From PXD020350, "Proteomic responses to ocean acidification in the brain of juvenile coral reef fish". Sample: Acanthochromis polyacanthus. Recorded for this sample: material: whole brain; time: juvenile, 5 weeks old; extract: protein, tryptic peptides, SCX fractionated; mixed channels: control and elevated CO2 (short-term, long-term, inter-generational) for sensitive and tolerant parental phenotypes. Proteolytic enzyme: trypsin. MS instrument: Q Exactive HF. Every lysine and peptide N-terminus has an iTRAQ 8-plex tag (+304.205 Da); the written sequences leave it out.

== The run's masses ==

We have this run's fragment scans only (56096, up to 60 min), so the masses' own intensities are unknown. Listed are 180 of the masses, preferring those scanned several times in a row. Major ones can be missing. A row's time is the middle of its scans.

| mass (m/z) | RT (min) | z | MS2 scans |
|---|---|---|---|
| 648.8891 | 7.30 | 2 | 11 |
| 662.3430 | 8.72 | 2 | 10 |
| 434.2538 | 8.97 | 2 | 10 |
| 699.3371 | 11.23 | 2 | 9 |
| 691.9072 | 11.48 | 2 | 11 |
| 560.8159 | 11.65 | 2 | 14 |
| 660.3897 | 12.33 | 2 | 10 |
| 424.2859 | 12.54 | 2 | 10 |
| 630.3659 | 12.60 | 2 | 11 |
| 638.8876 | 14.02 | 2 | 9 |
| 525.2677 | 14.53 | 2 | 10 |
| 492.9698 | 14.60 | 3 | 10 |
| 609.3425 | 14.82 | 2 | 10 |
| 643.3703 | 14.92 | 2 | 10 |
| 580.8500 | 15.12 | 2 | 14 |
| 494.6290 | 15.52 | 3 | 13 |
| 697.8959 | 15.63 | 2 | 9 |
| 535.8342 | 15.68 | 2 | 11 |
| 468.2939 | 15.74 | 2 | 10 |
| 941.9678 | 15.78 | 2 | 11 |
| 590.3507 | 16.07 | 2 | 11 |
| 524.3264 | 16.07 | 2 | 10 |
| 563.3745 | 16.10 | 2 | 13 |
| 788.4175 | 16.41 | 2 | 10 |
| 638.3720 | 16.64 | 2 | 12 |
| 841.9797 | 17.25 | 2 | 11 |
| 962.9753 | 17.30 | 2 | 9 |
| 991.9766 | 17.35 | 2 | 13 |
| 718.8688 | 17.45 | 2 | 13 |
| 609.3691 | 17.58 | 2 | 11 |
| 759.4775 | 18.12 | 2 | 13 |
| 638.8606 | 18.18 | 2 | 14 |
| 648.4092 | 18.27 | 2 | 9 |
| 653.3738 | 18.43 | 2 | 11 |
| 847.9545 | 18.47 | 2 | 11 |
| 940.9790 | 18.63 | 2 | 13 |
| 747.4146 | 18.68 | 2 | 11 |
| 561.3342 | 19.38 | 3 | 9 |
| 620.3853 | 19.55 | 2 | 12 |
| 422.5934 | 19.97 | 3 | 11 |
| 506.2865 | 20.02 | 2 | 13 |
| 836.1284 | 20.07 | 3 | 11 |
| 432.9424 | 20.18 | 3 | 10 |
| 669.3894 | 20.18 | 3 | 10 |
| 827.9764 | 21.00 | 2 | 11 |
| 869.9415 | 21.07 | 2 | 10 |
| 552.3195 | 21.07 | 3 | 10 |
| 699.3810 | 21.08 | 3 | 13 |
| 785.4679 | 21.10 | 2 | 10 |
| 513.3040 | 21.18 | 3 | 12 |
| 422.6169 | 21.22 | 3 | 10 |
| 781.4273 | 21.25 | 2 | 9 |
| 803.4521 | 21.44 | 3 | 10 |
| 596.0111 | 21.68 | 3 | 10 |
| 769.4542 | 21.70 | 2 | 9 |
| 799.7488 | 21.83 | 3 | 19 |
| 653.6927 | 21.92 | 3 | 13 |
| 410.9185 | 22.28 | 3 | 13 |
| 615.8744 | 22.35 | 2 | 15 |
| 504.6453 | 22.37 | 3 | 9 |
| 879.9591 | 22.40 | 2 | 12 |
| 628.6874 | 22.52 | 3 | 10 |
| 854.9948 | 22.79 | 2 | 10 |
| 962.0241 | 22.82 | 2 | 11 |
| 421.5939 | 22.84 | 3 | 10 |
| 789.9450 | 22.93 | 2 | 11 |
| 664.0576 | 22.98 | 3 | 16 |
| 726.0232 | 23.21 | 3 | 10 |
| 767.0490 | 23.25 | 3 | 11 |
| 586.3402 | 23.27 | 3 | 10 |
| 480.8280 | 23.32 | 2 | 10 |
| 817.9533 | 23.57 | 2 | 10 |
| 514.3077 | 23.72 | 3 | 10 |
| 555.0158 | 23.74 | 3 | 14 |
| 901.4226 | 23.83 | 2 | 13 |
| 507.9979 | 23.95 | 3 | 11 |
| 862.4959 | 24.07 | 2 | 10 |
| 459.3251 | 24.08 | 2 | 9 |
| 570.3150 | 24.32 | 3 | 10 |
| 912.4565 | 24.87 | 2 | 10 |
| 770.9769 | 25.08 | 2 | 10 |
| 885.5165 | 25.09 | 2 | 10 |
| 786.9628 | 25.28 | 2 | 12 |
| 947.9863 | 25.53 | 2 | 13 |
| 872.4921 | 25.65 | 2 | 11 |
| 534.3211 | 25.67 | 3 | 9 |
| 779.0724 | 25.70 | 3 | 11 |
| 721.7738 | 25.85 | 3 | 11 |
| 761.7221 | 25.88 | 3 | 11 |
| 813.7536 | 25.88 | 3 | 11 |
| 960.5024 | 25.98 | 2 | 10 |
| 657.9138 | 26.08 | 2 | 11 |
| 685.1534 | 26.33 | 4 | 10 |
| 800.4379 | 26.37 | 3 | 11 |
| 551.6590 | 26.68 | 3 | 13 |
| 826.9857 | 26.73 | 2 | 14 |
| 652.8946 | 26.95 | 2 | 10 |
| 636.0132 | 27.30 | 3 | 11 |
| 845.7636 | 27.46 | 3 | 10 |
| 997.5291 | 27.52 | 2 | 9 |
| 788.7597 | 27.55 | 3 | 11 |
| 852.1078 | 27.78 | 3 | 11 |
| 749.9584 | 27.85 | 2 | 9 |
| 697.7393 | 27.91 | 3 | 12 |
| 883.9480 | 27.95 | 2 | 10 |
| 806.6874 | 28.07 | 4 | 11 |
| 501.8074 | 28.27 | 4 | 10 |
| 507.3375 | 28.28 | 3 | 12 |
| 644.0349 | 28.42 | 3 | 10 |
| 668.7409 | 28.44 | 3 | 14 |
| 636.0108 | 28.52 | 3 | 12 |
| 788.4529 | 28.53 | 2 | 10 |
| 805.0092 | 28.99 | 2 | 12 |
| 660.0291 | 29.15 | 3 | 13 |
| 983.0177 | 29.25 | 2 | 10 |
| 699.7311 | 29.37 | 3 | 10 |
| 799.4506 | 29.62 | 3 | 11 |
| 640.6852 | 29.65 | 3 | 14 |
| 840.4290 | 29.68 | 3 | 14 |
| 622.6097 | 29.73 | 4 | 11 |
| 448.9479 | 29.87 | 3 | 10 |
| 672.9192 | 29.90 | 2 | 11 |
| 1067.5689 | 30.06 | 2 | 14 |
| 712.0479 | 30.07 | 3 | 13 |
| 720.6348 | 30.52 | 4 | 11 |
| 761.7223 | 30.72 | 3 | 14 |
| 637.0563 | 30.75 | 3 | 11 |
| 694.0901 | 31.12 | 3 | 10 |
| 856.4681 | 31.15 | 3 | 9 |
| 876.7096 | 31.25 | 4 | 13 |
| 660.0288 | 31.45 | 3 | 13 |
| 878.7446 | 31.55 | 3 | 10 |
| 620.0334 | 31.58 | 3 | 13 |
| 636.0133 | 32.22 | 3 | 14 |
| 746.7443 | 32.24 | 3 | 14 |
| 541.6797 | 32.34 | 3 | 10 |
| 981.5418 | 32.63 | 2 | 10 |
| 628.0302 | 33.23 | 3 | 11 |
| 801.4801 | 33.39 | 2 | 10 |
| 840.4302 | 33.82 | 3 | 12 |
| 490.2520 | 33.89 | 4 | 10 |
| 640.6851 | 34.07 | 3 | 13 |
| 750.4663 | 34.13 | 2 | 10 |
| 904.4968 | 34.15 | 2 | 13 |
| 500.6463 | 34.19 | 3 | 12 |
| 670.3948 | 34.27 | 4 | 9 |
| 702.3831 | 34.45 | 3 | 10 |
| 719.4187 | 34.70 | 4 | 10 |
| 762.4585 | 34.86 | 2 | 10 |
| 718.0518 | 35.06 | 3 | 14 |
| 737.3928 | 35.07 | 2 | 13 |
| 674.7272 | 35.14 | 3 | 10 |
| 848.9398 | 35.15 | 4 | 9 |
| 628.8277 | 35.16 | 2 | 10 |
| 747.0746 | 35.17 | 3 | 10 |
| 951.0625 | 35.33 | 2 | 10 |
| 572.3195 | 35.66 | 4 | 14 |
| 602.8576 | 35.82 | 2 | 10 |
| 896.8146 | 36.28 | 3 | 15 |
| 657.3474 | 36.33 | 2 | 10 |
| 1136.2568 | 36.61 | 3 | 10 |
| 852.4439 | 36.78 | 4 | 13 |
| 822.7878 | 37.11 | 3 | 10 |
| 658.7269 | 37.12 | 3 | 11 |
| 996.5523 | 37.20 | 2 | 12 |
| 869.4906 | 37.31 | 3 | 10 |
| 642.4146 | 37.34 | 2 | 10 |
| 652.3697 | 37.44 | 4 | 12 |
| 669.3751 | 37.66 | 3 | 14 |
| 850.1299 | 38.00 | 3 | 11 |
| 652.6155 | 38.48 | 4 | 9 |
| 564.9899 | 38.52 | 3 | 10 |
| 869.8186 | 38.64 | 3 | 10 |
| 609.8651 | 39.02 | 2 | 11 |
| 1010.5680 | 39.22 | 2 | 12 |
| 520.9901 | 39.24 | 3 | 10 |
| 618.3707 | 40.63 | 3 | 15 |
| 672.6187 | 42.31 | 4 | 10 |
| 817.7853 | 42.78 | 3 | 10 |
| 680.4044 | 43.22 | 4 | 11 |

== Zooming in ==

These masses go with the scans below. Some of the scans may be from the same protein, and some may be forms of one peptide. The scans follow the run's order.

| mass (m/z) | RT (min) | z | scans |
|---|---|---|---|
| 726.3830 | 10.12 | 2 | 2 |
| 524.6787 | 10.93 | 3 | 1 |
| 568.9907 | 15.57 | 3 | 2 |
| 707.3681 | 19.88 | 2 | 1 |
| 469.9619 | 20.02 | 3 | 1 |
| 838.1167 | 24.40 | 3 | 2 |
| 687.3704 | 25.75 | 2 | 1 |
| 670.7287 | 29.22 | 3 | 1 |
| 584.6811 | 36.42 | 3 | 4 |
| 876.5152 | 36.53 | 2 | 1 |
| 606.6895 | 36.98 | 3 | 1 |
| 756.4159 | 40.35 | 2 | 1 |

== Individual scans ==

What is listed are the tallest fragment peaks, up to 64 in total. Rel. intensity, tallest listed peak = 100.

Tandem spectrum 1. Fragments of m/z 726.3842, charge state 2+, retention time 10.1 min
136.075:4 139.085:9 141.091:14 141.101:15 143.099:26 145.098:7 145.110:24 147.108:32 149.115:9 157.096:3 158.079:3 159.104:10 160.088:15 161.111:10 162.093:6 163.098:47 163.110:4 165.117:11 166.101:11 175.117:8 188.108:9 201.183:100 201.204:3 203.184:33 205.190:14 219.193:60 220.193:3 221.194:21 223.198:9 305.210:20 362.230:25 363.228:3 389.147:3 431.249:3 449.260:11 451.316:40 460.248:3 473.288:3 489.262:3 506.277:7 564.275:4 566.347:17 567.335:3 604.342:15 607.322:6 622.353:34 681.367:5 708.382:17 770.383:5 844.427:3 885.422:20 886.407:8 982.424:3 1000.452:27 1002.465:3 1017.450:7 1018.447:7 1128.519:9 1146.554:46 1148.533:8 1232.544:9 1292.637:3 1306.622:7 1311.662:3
Fragment ions: no assignments
Assignment: no peptide assigned

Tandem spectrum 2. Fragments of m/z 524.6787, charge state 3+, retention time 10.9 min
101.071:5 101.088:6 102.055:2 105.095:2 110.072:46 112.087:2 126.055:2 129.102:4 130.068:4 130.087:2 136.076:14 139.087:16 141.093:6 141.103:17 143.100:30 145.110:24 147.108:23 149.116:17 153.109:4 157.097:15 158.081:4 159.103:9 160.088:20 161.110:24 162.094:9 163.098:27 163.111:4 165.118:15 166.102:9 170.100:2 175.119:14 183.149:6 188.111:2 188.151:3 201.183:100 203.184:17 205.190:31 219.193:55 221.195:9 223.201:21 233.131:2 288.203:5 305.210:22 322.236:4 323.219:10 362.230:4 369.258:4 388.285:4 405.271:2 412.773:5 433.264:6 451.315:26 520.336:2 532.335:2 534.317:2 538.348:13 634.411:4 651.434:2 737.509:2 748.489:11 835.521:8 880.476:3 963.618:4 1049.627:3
Fragment ions: no assignments
Assignment: unidentified

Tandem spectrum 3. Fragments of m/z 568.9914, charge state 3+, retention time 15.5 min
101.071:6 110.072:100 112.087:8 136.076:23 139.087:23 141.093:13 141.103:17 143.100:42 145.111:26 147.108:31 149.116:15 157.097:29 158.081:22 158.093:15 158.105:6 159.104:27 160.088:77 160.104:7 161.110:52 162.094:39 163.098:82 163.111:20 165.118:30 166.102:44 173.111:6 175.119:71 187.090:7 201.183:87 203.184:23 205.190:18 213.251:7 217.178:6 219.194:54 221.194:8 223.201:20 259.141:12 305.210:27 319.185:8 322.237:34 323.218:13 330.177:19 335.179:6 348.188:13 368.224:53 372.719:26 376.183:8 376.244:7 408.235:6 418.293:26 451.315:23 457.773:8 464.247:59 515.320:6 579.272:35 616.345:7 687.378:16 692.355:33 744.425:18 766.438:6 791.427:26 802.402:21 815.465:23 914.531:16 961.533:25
Fragment ions: 175.119 y1 +R | 464.247 y4 +STT | 579.272 y5 +D | 692.355 y6 +I | 791.427 y7 +V | 961.533 y9 +AV | 744.425 b4 | 372.719 b4++ | 815.465 b5 +A | 408.235 b5++ | 914.531 b6 +V | 457.773 b6++ | 158.093 y1-NH3 | 259.141 y2-NH3 | 515.320 b2-NH3 | 112.087 Imm-R-NH3 | 305.210 tag ion
Assignment: RAPDAVVIDSTTR
How sure: very strong, 99%
Protein: Peroxisomal multifunctional enzyme type 2 (A0A3Q1EGG2)

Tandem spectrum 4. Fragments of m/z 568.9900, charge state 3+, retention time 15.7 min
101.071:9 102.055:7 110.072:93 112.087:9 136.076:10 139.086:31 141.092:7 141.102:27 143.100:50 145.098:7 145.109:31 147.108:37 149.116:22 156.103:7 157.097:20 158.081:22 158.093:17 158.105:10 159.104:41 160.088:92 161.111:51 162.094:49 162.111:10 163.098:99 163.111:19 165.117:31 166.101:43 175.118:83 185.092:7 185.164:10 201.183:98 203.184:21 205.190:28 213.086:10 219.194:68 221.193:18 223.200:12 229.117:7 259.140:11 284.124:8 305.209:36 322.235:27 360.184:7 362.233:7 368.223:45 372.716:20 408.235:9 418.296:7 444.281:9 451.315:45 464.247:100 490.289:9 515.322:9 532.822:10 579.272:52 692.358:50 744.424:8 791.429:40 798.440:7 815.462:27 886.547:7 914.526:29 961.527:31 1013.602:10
Same precursor as scan 3 and at about the same time. The peaks in common include that scan's b5++, b6, y1, y4, y5, y6, y7 and y9.
Fragment ions: 175.118 y1 +R | 464.247 y4 +STT | 579.272 y5 +D | 692.358 y6 +I | 791.429 y7 +V | 961.527 y9 +AV | 744.424 b4 | 372.716 b4++ | 815.462 b5 +A | 408.235 b5++ | 914.526 b6 +V | 1013.602 b7 +V | 158.093 y1-NH3 | 259.140 y2-NH3 | 360.184 y3-NH3 | 515.322 b2-NH3 | 798.440 b5-NH3 | 284.124 internal APD | 112.087 Imm-R-NH3 | 305.209 tag ion
Assignment: RAPDAVVIDSTTR
How sure: very strong, 99%
Protein: Peroxisomal multifunctional enzyme type 2 (A0A3Q1EGG2)

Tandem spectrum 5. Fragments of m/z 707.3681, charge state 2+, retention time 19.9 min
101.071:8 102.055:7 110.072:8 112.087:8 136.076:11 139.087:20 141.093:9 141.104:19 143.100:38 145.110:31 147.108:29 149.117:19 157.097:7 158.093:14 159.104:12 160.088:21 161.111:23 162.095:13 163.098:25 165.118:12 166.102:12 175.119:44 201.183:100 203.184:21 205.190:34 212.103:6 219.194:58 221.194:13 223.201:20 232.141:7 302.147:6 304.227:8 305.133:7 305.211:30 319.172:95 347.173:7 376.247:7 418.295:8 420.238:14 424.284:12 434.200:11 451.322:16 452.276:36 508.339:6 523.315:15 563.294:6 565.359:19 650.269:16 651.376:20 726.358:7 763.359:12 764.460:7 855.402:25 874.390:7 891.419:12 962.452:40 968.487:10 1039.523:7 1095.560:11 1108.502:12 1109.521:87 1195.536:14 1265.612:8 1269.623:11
Fragment ions: 175.119 y1 +R | 232.141 y2 +G | 319.172 y3 +S | 434.200 y4 +D | 650.269 y6 +SE | 763.359 y7 +I | 891.419 y8 +Q | 962.452 y9 +A | 452.276 b1 +F | 523.315 b2 +A | 651.376 b3 +Q | 764.460 b4 +I | 1095.560 b7 +SED | 158.093 y1-NH3 | 302.147 y3-NH3 | 874.390 y8-NH3 | 424.284 a1 | 101.071 Imm-Q | 102.055 Imm-E | 112.087 Imm-R-NH3 | 305.211 tag ion
Assignment: FAQISEDSGR
How sure: very strong, 99%
Protein: SLIT-ROBO Rho GTPase-activating protein 1 (A0A3Q1EU29)

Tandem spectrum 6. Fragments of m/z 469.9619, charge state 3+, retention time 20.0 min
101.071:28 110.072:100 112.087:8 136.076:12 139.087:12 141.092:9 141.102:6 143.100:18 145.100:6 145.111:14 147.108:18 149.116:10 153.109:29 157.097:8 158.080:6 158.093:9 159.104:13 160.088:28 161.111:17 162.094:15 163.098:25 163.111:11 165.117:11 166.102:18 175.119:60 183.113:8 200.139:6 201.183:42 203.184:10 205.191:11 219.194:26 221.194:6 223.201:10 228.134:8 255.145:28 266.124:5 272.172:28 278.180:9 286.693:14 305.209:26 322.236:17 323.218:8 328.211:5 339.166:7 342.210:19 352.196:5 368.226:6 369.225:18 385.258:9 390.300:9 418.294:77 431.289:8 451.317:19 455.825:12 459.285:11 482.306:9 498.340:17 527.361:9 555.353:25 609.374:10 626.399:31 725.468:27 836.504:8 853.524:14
Fragment ions: 175.119 y1 +R | 272.172 y2 +P | 385.258 y3 +L | 498.340 y4 +L | 626.399 y5 +Q | 725.468 y6 +V | 853.524 y7 +Q | 418.294 b1 +L | 555.353 b2 +H | 278.180 b2++ | 342.210 b3++ +Q | 158.093 y1-NH3 | 255.145 y2-NH3 | 368.226 y3-NH3 | 609.374 y5-NH3 | 836.504 y7-NH3 | 390.300 a1 | 527.361 a2 | 200.139 internal QV-CO | 228.134 internal QV | 266.124 internal HQ | 101.071 Imm-Q | 110.072 Imm-H | 112.087 Imm-R-NH3
Assignment: LHQVQLLPR
How sure: very strong, 99%
Protein: Eukaryotic translation initiation factor 5 (A0A3Q1EIR4)

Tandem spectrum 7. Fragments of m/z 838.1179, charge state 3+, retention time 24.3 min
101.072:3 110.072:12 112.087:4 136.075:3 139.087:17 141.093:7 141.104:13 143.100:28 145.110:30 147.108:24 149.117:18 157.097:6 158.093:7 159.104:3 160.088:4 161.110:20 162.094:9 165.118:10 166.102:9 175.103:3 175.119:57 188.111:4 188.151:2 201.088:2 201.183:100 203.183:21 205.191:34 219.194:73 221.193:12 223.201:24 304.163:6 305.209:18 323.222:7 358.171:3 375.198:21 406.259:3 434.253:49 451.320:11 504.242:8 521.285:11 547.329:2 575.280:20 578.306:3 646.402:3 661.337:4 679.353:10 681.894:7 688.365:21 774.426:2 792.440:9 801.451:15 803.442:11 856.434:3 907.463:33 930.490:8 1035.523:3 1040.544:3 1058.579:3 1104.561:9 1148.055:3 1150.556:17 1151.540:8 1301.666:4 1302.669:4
Fragment ions: 175.119 y1 +R | 304.163 y2 +E | 375.198 y3 +A | 504.242 y4 +E | 575.280 y5 +A | 688.365 y6 +L | 801.451 y7 +I | 930.490 y8 +E | 681.894 y9++ +K | 803.442 y12++ +GAD | 434.253 b1 +E | 521.285 b2 +S | 578.306 b3 +G | 679.353 b4 +T | 792.440 b5 +I | 907.463 b6 +D | 1035.523 b8 +GA | 1150.556 b9 +D | 158.093 y1-NH3 | 358.171 y3-NH3 | 661.337 b4-H2O | 774.426 b5-H2O | 406.259 a1 | 112.087 Imm-R-NH3
Assignment: ESGTIDGADKEILAEAER
How sure: very strong, 99%
Protein: Eukaryotic translation initiation factor 5 (A0A3Q1EIR4)

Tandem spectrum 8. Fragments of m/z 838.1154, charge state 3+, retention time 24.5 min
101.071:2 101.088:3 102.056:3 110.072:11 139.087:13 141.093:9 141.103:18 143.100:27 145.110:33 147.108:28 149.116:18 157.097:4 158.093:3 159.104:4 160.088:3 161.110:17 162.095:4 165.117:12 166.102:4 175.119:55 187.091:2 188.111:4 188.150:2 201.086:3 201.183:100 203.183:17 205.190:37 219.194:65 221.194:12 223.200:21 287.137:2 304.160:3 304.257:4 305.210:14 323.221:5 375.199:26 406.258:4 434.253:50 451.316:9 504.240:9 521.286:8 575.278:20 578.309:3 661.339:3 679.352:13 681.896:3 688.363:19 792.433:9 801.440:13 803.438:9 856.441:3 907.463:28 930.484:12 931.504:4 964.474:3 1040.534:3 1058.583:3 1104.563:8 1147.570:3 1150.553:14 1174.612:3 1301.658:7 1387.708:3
Same precursor as scan 7 and at about the same time. The peaks in common include that scan's y3, y4, y5, y6, y7, y8, y9++ and y12++.
Fragment ions: 175.119 y1 +R | 304.160 y2 +E | 375.199 y3 +A | 504.240 y4 +E | 575.278 y5 +A | 688.363 y6 +L | 801.440 y7 +I | 930.484 y8 +E | 681.896 y9++ +K | 803.438 y12++ +GAD | 434.253 b1 +E | 521.286 b2 +S | 578.309 b3 +G | 679.352 b4 +T | 792.433 b5 +I | 907.463 b6 +D | 964.474 b7 +G | 1150.553 b9 +AD | 856.441 b11++ +KE | 158.093 y1-NH3 | 287.137 y2-NH3 | 661.339 b4-H2O | 406.258 a1 | 102.056 Imm-E | 305.210 tag ion
Assignment: ESGTIDGADKEILAEAER
How sure: very strong, 99%
Protein: Eukaryotic translation initiation factor 5 (A0A3Q1EIR4)

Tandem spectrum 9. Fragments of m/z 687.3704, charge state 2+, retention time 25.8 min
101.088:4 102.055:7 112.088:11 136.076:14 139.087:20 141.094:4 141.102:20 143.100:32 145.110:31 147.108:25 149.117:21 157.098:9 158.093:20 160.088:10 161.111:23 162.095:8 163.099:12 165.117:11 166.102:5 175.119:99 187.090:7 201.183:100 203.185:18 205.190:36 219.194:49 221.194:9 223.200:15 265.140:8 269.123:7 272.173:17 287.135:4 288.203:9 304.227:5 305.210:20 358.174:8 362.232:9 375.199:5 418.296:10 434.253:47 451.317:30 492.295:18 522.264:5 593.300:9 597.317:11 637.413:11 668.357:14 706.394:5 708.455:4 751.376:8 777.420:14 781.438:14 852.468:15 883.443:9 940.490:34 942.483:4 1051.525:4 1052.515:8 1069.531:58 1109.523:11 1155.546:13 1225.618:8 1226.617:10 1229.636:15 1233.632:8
Fragment ions: 175.119 y1 +R | 375.199 y3 +AE | 522.264 y4 +F | 593.300 y5 +A | 706.394 y6 +L | 777.420 y7 +A | 940.490 y8 +Y | 434.253 b1 +E | 597.317 b2 +Y | 668.357 b3 +A | 781.438 b4 +L | 852.468 b5 +A | 158.093 y1-NH3 | 287.135 y2-NH3 | 358.174 y3-NH3 | 102.055 Imm-E | 112.088 Imm-R-NH3 | 136.076 Imm-Y | 305.210 tag ion
Assignment: EYALAFAER
How sure: very strong, 99%
Protein: Peroxisomal multifunctional enzyme type 2 (A0A3Q1EGG2)

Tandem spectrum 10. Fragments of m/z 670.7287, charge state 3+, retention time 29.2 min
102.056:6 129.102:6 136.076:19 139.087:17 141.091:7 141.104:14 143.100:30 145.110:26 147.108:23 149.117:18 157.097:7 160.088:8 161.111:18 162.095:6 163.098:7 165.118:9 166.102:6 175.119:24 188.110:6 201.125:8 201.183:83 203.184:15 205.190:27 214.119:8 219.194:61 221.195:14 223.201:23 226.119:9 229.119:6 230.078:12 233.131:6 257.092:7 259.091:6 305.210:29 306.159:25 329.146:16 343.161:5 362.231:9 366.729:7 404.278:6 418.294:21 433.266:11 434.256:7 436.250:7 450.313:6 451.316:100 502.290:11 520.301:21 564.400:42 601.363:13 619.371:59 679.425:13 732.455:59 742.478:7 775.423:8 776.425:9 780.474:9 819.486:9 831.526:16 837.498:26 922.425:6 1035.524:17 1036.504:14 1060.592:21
Fragment ions: 451.316 y1 +K | 564.400 y2 +I | 679.425 y3 +D | 780.474 y4 +T | 837.498 y5 +G | 362.231 b1 +G | 433.266 b2 +A | 520.301 b3 +S | 619.371 b4 +V | 732.455 b5 +I | 831.526 b6 +V | 1060.592 b8 +ND | 819.486 y5-H2O | 502.290 b3-H2O | 601.363 b4-H2O | 329.146 internal VND | 343.161 internal NDL | 305.210 tag ion
Assignment: GASVIVNDLGTDIK
How sure: very strong, 99%
Protein: Peroxisomal multifunctional enzyme type 2 (A0A3Q1EGG2)

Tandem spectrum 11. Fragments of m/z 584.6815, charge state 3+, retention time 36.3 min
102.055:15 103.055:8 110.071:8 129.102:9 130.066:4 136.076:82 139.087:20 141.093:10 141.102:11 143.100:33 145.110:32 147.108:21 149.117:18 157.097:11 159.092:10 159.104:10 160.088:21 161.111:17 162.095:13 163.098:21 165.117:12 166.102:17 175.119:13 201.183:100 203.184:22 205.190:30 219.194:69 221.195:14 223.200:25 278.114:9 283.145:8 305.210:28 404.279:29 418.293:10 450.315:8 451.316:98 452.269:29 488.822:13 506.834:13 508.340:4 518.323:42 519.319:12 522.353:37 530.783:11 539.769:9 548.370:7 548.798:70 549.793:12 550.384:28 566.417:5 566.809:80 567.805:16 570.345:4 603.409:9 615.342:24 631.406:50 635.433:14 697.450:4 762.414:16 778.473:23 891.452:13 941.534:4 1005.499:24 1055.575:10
Fragment ions: 451.316 y1 +K | 550.384 y2 +V | 697.450 y3 +F | 404.279 b1 +V | 518.323 b2 +N | 631.406 b3 +L | 778.473 b4 +F | 941.534 b5 +Y | 1055.575 b6 +N | 603.409 a3 | 136.076 Imm-Y | 305.210 tag ion
Assignment: VNLFYNFVK
How sure: very strong, 99%
Protein: Eukaryotic translation initiation factor 5 (A0A3Q1EIR4)
Looks chimeric with: FYFENLLAK (3+), giving 522.353 y2 | 615.342 b2 | 635.433 y3 | 762.414 b3 | 891.452 b4 | 1005.499 b5

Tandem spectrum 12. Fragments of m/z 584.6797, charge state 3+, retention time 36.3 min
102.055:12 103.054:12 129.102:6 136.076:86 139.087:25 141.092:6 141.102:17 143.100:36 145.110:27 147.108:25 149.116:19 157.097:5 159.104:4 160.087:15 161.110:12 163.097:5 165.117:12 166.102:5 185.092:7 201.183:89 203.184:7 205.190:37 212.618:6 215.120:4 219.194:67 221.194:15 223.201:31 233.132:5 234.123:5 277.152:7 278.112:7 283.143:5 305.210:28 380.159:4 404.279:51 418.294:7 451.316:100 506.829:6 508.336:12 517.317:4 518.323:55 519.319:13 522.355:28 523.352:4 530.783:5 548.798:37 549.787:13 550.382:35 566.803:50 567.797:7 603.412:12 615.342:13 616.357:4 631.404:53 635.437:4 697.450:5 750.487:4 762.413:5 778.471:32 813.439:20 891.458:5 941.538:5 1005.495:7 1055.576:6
Same precursor as scan 11 and at about the same time. Shared peaks include that scan's b2, b3, b4, b5, b6, y1, y2 and y3.
Fragment ions: 451.316 y1 +K | 550.382 y2 +V | 697.450 y3 +F | 404.279 b1 +V | 518.323 b2 +N | 631.404 b3 +L | 778.471 b4 +F | 941.538 b5 +Y | 1055.576 b6 +N | 603.412 a3 | 136.076 Imm-Y | 305.210 tag ion
Assignment: VNLFYNFVK
How sure: very strong, 99%
Protein: Eukaryotic translation initiation factor 5 (A0A3Q1EIR4)

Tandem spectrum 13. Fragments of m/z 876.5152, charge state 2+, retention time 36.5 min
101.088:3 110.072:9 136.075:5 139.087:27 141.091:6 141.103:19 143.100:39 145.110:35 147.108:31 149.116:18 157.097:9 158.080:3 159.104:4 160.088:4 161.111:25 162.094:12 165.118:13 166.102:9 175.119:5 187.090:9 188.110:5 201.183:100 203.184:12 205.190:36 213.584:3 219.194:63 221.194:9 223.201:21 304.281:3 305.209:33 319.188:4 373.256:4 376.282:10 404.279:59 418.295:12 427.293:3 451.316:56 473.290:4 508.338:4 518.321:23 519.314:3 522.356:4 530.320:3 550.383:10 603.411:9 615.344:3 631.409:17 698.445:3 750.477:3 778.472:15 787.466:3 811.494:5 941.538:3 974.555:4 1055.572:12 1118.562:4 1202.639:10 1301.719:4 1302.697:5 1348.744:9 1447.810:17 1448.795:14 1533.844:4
Same neutral mass as scan 12, in a different charge state and at about the same time. Shared peaks include scan 12's b1, b2, b3, b4, b5, b6, y1 and y2.
Fragment ions: 451.316 y1 +K | 550.383 y2 +V | 811.494 y4 +NF | 974.555 y5 +Y | 1348.744 y8 +NLF | 404.279 b1 +V | 518.321 b2 +N | 631.409 b3 +L | 778.472 b4 +F | 941.538 b5 +Y | 1055.572 b6 +N | 1202.639 b7 +F | 1301.719 b8 +V | 376.282 a1 | 603.411 a3 | 750.477 a4 | 136.075 Imm-Y | 305.209 tag ion
Assignment: VNLFYNFVK
How sure: very strong, 99%
Protein: Eukaryotic translation initiation factor 5 (A0A3Q1EIR4)

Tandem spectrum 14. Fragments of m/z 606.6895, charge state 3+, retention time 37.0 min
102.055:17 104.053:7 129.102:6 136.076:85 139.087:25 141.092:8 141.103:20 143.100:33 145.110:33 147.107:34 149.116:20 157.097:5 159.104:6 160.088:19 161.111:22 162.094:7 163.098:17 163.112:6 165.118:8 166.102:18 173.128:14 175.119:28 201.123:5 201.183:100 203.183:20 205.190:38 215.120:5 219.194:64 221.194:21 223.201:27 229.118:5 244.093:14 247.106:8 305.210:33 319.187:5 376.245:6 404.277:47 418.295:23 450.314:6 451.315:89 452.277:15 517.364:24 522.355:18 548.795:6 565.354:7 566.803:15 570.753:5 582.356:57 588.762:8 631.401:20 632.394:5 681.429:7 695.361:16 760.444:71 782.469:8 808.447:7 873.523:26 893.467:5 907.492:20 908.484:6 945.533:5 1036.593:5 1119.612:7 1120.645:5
Fragment ions: 451.315 y1 +K | 582.356 y2 +M | 681.429 y3 +V | 782.469 y4 +T | 945.533 y5 +Y | 404.277 b1 +V | 517.364 b2 +L | 631.401 b3 +N | 760.444 b4 +E | 873.523 b5 +L | 1036.593 b6 +Y | 1119.612 b7-H2O | 102.055 Imm-E | 104.053 Imm-M | 136.076 Imm-Y | 305.210 tag ion
Assignment: VLNELYTVMK
How sure: very strong, 99%
Protein: SLIT-ROBO Rho GTPase-activating protein 1 (A0A3Q1EU29)

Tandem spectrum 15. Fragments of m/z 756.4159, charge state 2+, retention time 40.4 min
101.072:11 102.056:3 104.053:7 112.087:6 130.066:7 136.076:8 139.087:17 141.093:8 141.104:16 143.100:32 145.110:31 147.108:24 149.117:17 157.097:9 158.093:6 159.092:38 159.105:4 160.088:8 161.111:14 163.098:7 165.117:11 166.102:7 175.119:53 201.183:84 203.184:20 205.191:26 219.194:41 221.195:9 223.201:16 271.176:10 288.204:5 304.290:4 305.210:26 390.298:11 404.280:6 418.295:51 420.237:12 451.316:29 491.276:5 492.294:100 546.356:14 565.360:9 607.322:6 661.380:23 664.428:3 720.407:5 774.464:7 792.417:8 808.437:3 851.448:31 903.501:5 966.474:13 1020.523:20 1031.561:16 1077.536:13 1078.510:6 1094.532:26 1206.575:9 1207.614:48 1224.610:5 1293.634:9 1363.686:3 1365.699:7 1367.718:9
Fragment ions: 175.119 y1 +R | 288.204 y2 +I | 492.294 y4 +GF | 607.322 y5 +D | 720.407 y6 +L | 851.448 y7 +M | 966.474 y8 +D | 1094.532 y9 +Q | 418.295 b1 +L | 546.356 b2 +Q | 661.380 b3 +D | 792.417 b4 +M | 1020.523 b6 +LD | 1224.610 b8 +GF | 158.093 y1-NH3 | 271.176 y2-NH3 | 1207.614 b8-NH3 | 390.298 a1 | 101.072 Imm-Q | 104.053 Imm-M | 112.087 Imm-R-NH3 | 305.210 tag ion
Assignment: LQDMLDGFIR
How sure: very strong, 99%
Protein: Eukaryotic translation initiation factor 5 (A0A3Q1EIR4)

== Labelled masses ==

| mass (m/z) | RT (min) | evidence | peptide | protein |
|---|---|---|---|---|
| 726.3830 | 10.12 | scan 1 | unlabelled | - |
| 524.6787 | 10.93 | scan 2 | unlabelled | - |
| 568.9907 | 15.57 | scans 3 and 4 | RAPDAVVIDSTTR | Peroxisomal multifunctional enzyme type 2 (A0A3Q1EGG2) |
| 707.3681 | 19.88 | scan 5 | FAQISEDSGR | SLIT-ROBO Rho GTPase-activating protein 1 (A0A3Q1EU29) |
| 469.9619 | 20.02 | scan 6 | LHQVQLLPR | Eukaryotic translation initiation factor 5 (A0A3Q1EIR4) |
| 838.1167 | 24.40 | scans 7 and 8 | ESGTIDGADKEILAEAER | Eukaryotic translation initiation factor 5 (A0A3Q1EIR4) |
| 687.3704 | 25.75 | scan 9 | EYALAFAER | Peroxisomal multifunctional enzyme type 2 (A0A3Q1EGG2) |
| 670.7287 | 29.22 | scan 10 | GASVIVNDLGTDIK | Peroxisomal multifunctional enzyme type 2 (A0A3Q1EGG2) |
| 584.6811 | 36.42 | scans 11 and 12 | VNLFYNFVK | Eukaryotic translation initiation factor 5 (A0A3Q1EIR4) |
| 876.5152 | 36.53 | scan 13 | VNLFYNFVK | Eukaryotic translation initiation factor 5 (A0A3Q1EIR4) |
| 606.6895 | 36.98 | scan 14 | VLNELYTVMK | SLIT-ROBO Rho GTPase-activating protein 1 (A0A3Q1EU29) |
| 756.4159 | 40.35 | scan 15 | LQDMLDGFIR | Eukaryotic translation initiation factor 5 (A0A3Q1EIR4) |

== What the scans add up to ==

- Scans 3, 4, 9 and 10: 3 peptides of Peroxisomal multifunctional enzyme type 2 (A0A3Q1EGG2). These scans cover residues 22-44 and 487-499 of its 736 residues.
- Scans 5 and 14: 2 peptides of SLIT-ROBO Rho GTPase-activating protein 1 (A0A3Q1EU29). These scans cover residues 100-109 and 128-137 of its 907 residues.
- Scans 6, 7, 8, 11, 12, 13 and 15: 4 peptides of Eukaryotic translation initiation factor 5 (A0A3Q1EIR4). These scans cover residues 85-94, 236-244, 248-265 and 320-328 of its 433 residues.